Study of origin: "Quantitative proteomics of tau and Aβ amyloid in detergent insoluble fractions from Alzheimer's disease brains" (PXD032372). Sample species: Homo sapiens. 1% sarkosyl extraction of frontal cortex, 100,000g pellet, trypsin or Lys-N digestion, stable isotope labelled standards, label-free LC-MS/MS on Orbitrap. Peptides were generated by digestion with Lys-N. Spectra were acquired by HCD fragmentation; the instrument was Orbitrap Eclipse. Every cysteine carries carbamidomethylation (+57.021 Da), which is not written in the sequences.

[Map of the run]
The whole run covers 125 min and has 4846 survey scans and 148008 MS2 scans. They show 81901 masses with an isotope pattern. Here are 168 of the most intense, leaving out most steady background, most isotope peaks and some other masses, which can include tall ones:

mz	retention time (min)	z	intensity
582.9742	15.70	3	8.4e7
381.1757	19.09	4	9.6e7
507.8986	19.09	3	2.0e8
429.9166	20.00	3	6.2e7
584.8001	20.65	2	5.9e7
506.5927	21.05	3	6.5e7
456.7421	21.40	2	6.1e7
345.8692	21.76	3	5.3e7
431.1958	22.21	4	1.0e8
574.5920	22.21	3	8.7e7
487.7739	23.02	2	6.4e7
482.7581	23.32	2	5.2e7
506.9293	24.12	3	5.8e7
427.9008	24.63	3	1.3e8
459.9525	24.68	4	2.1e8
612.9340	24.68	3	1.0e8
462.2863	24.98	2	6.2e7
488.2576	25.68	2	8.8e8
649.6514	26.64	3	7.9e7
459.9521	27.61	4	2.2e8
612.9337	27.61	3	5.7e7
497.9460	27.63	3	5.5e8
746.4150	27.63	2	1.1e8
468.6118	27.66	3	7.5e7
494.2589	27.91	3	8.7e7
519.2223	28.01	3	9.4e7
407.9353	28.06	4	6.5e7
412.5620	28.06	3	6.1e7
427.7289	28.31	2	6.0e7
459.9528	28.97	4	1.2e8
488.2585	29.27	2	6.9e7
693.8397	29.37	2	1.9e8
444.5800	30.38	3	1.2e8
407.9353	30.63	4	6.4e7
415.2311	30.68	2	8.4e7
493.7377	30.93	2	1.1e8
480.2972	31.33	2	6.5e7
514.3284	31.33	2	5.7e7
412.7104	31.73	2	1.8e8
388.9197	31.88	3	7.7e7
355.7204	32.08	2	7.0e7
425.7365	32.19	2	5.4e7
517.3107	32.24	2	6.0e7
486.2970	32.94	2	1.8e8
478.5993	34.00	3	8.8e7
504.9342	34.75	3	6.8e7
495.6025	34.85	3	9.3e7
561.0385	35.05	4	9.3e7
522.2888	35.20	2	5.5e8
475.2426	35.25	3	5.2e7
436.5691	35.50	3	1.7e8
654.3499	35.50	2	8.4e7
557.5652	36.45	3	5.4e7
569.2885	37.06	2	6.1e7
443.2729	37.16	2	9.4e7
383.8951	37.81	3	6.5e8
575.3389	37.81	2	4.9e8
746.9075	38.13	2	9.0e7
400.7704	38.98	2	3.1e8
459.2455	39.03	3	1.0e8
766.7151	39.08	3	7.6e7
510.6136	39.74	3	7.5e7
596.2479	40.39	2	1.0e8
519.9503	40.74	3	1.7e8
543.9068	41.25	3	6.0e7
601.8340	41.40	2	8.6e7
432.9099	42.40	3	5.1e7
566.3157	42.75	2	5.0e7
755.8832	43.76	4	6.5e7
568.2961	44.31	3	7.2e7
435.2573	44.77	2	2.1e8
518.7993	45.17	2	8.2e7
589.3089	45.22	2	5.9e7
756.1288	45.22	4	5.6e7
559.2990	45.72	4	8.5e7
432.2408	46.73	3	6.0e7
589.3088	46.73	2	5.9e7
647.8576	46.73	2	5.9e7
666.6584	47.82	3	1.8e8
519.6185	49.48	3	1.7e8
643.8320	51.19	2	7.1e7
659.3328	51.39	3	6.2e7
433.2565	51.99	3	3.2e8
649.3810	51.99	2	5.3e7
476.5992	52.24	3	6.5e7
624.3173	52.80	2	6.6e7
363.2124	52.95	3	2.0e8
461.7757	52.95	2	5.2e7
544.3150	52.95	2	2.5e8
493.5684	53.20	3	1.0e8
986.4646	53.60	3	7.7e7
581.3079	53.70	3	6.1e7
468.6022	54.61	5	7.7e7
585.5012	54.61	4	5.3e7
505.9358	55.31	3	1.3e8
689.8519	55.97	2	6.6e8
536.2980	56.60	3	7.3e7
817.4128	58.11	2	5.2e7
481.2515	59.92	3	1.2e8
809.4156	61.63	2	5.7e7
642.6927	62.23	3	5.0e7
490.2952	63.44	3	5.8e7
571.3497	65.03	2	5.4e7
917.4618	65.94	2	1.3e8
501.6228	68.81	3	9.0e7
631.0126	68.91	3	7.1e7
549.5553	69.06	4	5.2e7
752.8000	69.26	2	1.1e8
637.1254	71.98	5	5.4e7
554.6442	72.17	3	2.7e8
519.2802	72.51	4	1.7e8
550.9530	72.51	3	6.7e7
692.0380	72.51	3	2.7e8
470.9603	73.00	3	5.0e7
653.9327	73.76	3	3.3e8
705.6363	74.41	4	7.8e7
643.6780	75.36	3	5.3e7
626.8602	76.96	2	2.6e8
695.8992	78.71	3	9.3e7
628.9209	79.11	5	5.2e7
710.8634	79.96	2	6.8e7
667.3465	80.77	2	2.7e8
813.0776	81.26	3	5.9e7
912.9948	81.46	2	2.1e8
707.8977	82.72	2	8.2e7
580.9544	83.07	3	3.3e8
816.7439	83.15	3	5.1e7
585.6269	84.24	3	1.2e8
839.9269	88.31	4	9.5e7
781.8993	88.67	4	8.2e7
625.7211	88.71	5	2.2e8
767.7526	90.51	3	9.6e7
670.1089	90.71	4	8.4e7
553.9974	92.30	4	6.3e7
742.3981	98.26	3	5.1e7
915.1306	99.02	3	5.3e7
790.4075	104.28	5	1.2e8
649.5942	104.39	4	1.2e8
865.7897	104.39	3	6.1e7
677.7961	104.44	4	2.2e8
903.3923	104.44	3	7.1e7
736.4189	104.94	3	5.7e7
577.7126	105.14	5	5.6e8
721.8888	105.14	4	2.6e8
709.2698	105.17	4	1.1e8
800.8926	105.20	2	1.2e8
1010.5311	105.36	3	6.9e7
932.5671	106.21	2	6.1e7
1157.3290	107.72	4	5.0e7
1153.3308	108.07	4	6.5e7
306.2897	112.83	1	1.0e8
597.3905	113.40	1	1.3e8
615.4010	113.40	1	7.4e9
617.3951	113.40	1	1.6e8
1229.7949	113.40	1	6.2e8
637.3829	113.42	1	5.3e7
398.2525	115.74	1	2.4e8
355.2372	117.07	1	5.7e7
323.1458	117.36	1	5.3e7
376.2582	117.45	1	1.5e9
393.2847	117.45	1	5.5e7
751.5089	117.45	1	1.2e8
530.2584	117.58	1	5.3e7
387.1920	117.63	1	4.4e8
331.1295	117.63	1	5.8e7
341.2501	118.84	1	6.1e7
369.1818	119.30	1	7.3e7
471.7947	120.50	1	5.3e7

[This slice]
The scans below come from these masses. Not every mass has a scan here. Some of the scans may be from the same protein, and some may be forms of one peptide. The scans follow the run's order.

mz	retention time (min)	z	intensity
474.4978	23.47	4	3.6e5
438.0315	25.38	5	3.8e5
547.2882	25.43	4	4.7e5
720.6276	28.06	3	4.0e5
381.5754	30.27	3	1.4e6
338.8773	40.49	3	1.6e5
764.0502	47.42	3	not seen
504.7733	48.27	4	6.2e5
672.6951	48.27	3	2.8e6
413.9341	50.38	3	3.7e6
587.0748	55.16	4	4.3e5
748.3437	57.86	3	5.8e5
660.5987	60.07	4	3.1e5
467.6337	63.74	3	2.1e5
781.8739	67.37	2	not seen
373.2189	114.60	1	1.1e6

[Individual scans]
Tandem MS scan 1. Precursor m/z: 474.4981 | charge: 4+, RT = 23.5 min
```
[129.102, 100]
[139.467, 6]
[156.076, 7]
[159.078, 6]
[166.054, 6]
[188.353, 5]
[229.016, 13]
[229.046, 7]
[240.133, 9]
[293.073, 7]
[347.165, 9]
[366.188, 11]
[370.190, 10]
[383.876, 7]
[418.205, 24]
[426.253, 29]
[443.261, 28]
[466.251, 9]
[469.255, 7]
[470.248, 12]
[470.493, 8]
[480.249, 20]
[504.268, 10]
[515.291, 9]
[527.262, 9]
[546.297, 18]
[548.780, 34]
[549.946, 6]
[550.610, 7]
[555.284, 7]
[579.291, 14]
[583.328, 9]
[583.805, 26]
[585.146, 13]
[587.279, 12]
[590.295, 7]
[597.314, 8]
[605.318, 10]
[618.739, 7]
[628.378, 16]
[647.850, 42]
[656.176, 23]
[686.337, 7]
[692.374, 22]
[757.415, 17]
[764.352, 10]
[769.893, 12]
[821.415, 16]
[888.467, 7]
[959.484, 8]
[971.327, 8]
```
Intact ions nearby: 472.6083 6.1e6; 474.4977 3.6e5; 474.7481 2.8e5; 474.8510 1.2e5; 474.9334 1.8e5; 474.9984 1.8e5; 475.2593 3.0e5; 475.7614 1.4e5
Annotated peaks: 347.165: y3; 418.205: y4; 546.297: y5; 888.467: y8; 959.484: y9; 480.249: y9 2+; 548.780: y10 2+; 366.188: y10 3+; 605.318: y11 2+; 587.279: b5; 686.337: b6; 504.268: b9 2+; 470.248: parent-NH3 4+
Match: KTQNDVLHAENVKAGRD
Conf.: 99%
Alternative assignments: -
Source protein: Radixin (RDX, P35241)

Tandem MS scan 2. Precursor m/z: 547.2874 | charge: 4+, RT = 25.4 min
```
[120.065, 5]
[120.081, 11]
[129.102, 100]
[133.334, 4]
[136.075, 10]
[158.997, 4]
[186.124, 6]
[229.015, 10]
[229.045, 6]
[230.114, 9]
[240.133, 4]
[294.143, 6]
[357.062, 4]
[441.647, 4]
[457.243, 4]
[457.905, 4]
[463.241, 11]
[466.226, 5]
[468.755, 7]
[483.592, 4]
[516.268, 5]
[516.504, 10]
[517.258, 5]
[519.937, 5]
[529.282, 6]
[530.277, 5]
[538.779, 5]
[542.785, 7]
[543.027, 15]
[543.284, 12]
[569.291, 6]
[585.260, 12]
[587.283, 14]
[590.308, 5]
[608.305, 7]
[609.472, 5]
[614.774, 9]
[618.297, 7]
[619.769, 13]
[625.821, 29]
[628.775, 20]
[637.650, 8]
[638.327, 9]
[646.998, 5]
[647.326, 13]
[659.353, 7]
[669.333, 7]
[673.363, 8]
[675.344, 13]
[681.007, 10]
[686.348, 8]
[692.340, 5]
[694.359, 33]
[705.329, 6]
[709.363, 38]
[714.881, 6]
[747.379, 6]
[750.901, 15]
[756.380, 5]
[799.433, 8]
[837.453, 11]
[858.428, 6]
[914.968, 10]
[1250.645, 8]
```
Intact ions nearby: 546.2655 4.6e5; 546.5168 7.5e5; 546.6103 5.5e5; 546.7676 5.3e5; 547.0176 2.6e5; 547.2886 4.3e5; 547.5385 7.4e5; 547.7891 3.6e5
Against scan 1, this peptide measures about 291.16 Da heavier. The peaks in common include scan 1's b5 and b6. Moved by the same mass, divided by the ion's charge: that scan's y3 to 638.327 (y5 here), y4 to 709.363 (y6 here), y5 to 837.453 (y7 here), y9 to 1250.645 (y11 here), y10 2+ to 694.359 (y12 2+ here).
Annotated peaks: 638.327: y5; 709.363: y6; 837.453: y7; 590.308: y10 2+; 1250.645: y11; 694.359: y12 2+; 463.241: y12 3+; 750.901: y13 2+; 914.968: y16 2+; 587.283: b5; 294.143: b5 2+; 686.348: b6; 799.433: b7; 468.755: b8 2+; 675.344: b12 2+; 692.340: y6-NH3; 542.785: parent-H2O 4+; 543.027: parent-NH3 4+; 230.114: internal TQ; 136.075: immonium Y
Match: KTQNDVLHAENVKAGRDKY
Conf.: 99%
Alternative assignments: -
Source protein: Radixin (RDX, P35241)

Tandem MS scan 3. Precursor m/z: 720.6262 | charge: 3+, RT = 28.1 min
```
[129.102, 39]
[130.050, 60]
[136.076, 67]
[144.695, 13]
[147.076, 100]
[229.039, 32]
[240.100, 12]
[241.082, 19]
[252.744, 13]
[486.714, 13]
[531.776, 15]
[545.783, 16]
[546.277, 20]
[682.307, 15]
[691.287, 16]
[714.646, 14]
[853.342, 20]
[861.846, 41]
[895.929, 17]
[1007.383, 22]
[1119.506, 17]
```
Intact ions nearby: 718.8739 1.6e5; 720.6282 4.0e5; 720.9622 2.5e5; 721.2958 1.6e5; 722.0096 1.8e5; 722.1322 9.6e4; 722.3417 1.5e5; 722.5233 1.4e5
Annotated peaks: 147.076: y1; 129.102: b2 2+; 1119.506: b10; 682.307: b12 2+; 861.846: b15 2+; 130.050: y1-NH3; 1007.383: y17-H2O 2+; 853.342: b15-NH3 2+; 136.076: immonium Y
Match: KKSLDSDESEDEEDDYQQ
Conf.: 90%
Alternative assignments: -
Source protein: 28 kDa heat- and acid-stable phosphoprotein (PDAP1, Q13442)

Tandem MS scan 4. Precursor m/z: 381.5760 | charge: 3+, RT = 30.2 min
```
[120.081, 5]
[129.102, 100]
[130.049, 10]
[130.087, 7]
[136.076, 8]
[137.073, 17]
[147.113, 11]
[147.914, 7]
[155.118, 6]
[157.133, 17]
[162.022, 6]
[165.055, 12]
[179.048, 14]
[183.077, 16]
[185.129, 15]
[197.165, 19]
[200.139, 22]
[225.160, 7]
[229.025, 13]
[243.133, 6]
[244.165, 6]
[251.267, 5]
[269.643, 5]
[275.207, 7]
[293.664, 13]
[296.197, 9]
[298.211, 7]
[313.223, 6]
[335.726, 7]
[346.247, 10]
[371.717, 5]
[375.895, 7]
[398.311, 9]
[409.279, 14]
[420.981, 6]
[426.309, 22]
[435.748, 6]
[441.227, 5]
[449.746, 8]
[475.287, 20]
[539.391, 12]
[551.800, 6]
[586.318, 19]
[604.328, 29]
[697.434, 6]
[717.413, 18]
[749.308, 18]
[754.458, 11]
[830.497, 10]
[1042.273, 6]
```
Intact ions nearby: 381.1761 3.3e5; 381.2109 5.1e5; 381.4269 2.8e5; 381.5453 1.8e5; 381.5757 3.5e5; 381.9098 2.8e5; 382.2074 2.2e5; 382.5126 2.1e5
Annotated peaks: 147.113: y1; 275.207: y2; 346.247: y3; 475.287: y4; 604.328: y5; 717.413: y6; 830.497: y7; 313.223: b3; 426.309: b4; 539.391: b5; 129.102: y1-H2O; 130.087: y1-NH3; 586.318: y5-H2O; 293.664: y5-H2O 2+; 225.160: b2-NH3; 296.197: b3-NH3; 409.279: b4-NH3; 398.311: a4; 298.211: internal IAL
Match: KIALLEEAKK
Conf.: 99%
Alternative assignments: -
Source protein: Radixin (RDX, P35241)

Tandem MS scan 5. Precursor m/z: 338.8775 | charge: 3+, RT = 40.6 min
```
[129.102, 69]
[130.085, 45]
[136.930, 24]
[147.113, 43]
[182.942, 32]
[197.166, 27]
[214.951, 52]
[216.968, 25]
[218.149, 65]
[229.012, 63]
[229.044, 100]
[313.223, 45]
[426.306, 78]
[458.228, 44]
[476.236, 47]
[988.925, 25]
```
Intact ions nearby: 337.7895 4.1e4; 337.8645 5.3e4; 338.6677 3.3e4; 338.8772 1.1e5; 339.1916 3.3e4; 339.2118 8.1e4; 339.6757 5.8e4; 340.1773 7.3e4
Compared with scan 4, the neutral mass is about 128.10 Da lighter. The peaks in common include scan 4's b3, b4 and y1. Shifted by that mass: that scan's y3 to 218.149 (y2 here), y5 to 476.236 (y4 here).
Annotated peaks: 147.113: y1; 218.149: y2; 476.236: y4; 313.223: b3; 426.306: b4; 129.102: y1-H2O; 130.085: y1-NH3; 458.228: y4-H2O
Match: KIALLEEAK
Conf.: 99%
Alternative assignments: -
Source protein: Radixin (RDX, P35241)

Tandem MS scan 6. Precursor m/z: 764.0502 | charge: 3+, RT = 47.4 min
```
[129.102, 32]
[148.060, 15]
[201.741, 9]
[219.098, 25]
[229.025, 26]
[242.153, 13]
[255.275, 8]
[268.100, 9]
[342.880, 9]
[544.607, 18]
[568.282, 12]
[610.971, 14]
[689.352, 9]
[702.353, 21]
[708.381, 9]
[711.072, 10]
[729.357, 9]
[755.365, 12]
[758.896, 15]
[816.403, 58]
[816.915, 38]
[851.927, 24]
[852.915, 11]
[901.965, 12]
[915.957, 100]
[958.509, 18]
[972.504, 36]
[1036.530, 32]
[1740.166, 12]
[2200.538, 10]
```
Annotated peaks: 148.060: y1; 219.098: y2; 702.353: b12 2+; 758.896: b13 2+; 816.403: b14 2+; 851.927: b15 2+; 915.957: b16 2+; 972.504: b17 2+; 1036.530: b18 2+
Match: KGRARQYTSPEEIDAQLQAE
Conf.: 90%
Alternative assignments: -
Source protein: 28 kDa heat- and acid-stable phosphoprotein (PDAP1, Q13442)

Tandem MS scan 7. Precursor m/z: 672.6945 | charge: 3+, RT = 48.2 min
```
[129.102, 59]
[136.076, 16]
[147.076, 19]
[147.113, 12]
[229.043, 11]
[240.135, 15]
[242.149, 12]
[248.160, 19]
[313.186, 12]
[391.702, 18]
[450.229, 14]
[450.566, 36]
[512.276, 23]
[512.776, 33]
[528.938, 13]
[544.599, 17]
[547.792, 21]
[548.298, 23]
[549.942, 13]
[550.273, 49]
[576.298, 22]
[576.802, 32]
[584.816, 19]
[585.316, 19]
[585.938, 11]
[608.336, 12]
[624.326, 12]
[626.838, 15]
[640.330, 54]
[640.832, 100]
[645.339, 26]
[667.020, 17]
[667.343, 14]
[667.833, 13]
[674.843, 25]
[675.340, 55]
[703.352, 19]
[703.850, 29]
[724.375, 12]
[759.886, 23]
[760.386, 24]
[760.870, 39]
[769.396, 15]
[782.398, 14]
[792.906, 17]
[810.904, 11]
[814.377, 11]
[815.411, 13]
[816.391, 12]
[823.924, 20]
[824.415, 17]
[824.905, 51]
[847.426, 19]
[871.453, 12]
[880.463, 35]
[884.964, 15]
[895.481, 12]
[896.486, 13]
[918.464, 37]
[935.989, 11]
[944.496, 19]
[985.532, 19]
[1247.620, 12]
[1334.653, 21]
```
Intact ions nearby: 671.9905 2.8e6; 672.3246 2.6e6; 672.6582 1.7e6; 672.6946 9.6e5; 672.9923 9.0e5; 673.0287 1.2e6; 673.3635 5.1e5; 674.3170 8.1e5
Annotated peaks: 147.113: y1; 248.160: y2; 847.426: y7; 918.464: y8; 1247.620: y11; 1334.653: y12; 667.833: y12 2+; 724.375: y13 2+; 759.886: y14 2+; 823.924: y15 2+; 880.463: y16 2+; 944.496: y17 2+; 985.532: b9; 884.964: b16 2+; 129.102: y1-H2O; 815.411: y15-NH3 2+; 871.453: y16-H2O 2+; 935.989: y17-NH3 2+; 240.135: b2-NH3; 667.020: parent-NH3 3+; 313.186: internal LQA; 760.386: y14 2+ iso1
Match: KQLQALSSELAQARDETK
Conf.: 99%
Alternative assignments: -
Source protein: Radixin (RDX, P35241)

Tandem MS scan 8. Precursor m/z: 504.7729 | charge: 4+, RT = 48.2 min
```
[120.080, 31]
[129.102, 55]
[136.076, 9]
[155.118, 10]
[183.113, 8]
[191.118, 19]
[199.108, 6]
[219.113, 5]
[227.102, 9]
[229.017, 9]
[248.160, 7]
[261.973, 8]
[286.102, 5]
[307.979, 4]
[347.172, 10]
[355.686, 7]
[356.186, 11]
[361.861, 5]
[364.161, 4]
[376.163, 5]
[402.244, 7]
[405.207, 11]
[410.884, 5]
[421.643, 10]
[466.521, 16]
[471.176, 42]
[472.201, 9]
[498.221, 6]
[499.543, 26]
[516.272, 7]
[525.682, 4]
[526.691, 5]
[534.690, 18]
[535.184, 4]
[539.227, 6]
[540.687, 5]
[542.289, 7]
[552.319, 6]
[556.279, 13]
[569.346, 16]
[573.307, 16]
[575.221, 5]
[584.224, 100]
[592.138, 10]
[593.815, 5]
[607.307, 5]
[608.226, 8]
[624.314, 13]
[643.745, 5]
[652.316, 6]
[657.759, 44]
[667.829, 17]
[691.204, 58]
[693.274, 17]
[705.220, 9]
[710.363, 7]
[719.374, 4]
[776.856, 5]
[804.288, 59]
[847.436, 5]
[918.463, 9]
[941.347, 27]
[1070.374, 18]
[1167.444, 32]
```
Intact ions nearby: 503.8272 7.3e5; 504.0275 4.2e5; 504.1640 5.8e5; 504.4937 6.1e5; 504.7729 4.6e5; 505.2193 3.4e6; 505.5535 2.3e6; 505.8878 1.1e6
The same neutral mass as scan 7, at another charge and at about the same time. Shared peaks include that scan's y2, y7, y8 and y12 2+.
Annotated peaks: 248.160: y2; 719.374: y6; 847.436: y7; 918.463: y8; 516.272: y9 2+; 624.314: y11 2+; 667.829: y12 2+; 569.346: b5; 129.102: y1-H2O; 120.080: b2-H2O 2+; 552.319: b5-NH3
Match: KQLQALSSELAQARDETK
Conf.: 90%
Alternative assignments: -
Source protein: Radixin (RDX, P35241)

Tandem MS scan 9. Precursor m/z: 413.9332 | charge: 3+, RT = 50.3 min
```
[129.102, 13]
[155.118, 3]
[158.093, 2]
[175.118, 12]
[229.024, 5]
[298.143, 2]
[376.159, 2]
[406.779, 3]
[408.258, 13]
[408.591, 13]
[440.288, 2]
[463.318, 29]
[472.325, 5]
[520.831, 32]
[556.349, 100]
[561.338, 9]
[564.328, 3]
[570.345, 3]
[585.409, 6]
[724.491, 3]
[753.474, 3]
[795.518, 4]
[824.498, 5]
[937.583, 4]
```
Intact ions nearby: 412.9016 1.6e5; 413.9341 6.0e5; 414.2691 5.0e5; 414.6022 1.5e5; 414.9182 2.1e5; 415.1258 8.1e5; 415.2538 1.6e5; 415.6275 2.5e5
Annotated peaks: 175.118: y1; 472.325: y4; 585.409: y5; 406.779: y7 2+; 463.318: y8 2+; 520.831: y9 2+; 556.349: y10 2+; 158.093: y1-NH3; 795.518: y7-NH3; 298.143: b3-NH3; 408.258: parent-NH3 3+; 408.591: parent-NH3 3+ iso1
Match: KADLARLAIIR
Conf.: 99%
Alternative assignments: -
Source protein: 28 kDa heat- and acid-stable phosphoprotein (PDAP1, Q13442)

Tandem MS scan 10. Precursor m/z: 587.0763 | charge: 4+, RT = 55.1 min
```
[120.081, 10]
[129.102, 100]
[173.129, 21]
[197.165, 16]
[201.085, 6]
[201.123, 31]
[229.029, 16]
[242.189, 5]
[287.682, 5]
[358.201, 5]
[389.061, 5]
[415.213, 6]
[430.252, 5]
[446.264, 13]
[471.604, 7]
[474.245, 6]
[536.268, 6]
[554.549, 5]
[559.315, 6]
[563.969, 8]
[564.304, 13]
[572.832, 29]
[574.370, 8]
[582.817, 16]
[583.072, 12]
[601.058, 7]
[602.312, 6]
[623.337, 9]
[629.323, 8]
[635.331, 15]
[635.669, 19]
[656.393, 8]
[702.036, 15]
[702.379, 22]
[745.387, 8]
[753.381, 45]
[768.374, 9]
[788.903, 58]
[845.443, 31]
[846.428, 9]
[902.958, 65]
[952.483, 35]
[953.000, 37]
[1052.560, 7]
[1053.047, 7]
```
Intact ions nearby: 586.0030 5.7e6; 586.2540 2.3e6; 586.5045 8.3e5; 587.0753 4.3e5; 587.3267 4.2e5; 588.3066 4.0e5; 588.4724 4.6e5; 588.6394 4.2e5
Annotated peaks: 446.264: y4; 574.370: y5; 287.682: y5 2+; 753.381: y15 2+; 788.903: y16 2+; 845.443: y17 2+; 563.969: y17 3+; 902.958: y18 2+; 602.312: y18 3+; 952.483: y19 2+; 635.331: y19 3+; 1052.560: y21 2+; 702.036: y21 3+; 242.189: b2; 656.393: b6; 582.817: parent-NH3 4+; 173.129: internal IS-CO; 201.123: internal IS; 564.304: y17 3+ iso1; 583.072: parent-NH3 4+ iso1; 635.669: y19 3+ iso1
Match: KISLVDLAGSERADSTGAKGTRL
Conf.: 90%
Alternative assignments: -
Source protein: Kinesin-like protein KIF1A (KIF1A, Q12756) (or a close relative)

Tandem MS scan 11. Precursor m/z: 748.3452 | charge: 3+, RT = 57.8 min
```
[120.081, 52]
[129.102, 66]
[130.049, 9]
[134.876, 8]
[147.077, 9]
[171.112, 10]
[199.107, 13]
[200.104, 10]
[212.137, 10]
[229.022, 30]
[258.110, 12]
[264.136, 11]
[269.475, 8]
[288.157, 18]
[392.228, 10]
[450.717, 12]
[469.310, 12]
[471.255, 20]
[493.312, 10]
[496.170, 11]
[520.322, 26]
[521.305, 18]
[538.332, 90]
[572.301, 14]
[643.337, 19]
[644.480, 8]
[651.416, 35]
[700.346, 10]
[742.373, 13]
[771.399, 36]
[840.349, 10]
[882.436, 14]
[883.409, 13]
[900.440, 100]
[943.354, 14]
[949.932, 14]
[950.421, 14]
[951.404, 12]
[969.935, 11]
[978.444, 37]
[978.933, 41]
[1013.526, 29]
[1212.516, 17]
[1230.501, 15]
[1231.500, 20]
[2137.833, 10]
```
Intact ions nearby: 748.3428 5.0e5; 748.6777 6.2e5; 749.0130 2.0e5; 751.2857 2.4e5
Annotated peaks: 288.157: y3; 840.349: y8; 1230.501: y11; 471.255: b4; 572.301: b5; 643.337: b6; 771.399: b7; 900.440: b8; 450.717: b8 2+; 1013.526: b9; 949.932: b16 2+; 978.444: b17 2+; 882.436: b8-H2O; 883.409: b8-NH3; 969.935: b17-NH3 2+; 171.112: internal PT-CO; 199.107: internal PT; 200.104: internal AQ; 258.110: internal QE; 120.081: immonium F; 1231.500: y11 iso1
Match: KDQVTAQEIFQDNHEDGPTA
Conf.: 90%
Alternative assignments: -
Source protein: X-ray repair cross-complementing protein 5 (XRCC5, P13010)

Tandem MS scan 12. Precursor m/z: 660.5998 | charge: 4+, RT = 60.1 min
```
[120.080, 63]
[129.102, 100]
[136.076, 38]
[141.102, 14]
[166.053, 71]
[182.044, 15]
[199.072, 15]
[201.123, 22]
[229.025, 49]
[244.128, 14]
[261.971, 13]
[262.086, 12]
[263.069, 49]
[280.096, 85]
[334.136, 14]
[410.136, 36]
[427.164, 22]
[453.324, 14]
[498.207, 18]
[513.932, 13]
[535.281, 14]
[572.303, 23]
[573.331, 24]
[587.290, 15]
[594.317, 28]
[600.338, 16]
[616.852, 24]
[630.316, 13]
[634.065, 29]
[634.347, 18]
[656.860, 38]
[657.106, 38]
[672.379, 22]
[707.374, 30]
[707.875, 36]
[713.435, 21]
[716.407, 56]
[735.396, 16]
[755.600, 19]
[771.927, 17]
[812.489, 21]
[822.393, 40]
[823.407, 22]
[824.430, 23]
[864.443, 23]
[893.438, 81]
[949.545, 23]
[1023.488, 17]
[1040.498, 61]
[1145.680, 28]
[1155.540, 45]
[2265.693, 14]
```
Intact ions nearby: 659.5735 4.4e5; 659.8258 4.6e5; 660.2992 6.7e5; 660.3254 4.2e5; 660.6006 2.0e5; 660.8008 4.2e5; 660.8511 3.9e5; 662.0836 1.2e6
Annotated peaks: 600.338: y5; 713.435: y6; 812.489: y7; 949.545: y8; 1145.680: y10; 573.331: y10 2+; 616.852: y11 2+; 716.407: y13 2+; 535.281: b5; 634.347: b6; 735.396: b7; 864.443: b8; 672.379: y12-NH3 2+; 707.875: y13-NH3 2+; 771.927: y14-NH3 2+; 136.076: immonium Y
Match: KSVYGVTEESQAQSPVHVLSQPIR
Conf.: 90%
Alternative assignments: -
Source protein: Regulator of G-protein signaling 6 (RGS6, P49758)

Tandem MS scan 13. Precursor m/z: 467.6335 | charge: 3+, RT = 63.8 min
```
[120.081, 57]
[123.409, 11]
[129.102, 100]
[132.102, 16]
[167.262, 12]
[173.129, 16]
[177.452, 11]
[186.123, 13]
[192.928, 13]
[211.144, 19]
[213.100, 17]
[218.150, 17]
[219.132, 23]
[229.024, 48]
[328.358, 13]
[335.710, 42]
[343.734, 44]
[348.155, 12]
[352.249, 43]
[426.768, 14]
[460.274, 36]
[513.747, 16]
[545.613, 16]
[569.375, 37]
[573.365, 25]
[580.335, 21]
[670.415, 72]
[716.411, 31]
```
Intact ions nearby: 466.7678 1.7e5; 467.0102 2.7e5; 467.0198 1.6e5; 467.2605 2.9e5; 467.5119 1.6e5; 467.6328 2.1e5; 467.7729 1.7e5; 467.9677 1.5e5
Annotated peaks: 218.150: y2; 460.274: y4; 573.365: y5; 670.415: y6; 335.710: y6 2+; 129.102: y1-H2O; 120.081: immonium F
Match: KIKTLFPLIEAK
Conf.: 90%
Alternative assignments: -
Source protein: X-ray repair cross-complementing protein 5 (XRCC5, P13010)

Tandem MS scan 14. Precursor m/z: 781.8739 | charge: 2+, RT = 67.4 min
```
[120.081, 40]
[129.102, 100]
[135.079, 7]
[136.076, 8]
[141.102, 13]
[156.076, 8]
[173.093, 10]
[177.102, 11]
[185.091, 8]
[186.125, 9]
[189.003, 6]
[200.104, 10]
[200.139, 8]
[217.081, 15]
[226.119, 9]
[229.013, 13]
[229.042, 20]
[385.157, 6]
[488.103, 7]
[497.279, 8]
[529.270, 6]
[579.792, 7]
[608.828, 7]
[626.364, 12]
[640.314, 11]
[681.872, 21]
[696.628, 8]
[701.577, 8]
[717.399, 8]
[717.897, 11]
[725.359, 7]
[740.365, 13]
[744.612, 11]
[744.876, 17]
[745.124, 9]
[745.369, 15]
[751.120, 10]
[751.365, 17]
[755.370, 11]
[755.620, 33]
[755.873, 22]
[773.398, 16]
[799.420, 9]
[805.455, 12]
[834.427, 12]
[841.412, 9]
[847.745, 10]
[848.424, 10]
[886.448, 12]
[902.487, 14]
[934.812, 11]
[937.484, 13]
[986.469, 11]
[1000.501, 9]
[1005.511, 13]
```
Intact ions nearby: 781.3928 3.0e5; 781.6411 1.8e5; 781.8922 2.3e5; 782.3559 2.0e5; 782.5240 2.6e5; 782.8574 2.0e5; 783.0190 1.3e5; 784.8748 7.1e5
Annotated peaks: no assignments
Match: no confident match

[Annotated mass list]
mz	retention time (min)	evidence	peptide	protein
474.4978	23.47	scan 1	KTQNDVLHAENVKAGRD	RDX
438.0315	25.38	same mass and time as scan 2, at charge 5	KTQNDVLHAENVKAGRDKY	RDX
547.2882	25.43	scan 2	KTQNDVLHAENVKAGRDKY	RDX
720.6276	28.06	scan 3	KKSLDSDESEDEEDDYQQ	PDAP1
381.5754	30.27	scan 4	KIALLEEAKK	RDX
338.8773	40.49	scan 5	KIALLEEAK	RDX
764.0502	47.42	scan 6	KGRARQYTSPEEIDAQLQAE	PDAP1
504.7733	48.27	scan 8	KQLQALSSELAQARDETK	RDX
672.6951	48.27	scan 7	KQLQALSSELAQARDETK	RDX
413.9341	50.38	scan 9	KADLARLAIIR	PDAP1
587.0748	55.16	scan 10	KISLVDLAGSERADSTGAKGTRL	KIF1A (or a close relative)
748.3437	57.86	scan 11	KDQVTAQEIFQDNHEDGPTA	XRCC5
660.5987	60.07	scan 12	KSVYGVTEESQAQSPVHVLSQPIR	RGS6
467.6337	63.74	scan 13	KIKTLFPLIEAK	XRCC5
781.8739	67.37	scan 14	unknown	-
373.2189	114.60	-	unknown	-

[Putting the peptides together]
- Scans 1, 2, 4, 5, 7 and 8: 5 peptides of Radixin (RDX, P35241). These scans cover residues 427-436 and 526-562 of its 583 residues.
- Scans 3, 6 and 9: 3 peptides of 28 kDa heat- and acid-stable phosphoprotein (PDAP1, Q13442). These scans cover residues 11-30, 55-72 and 137-147 of its 181 residues.
- Scans 11 and 13: 2 peptides of X-ray repair cross-complementing protein 5 (XRCC5, P13010). These scans cover residues 532-543 and 545-564 of its 732 residues.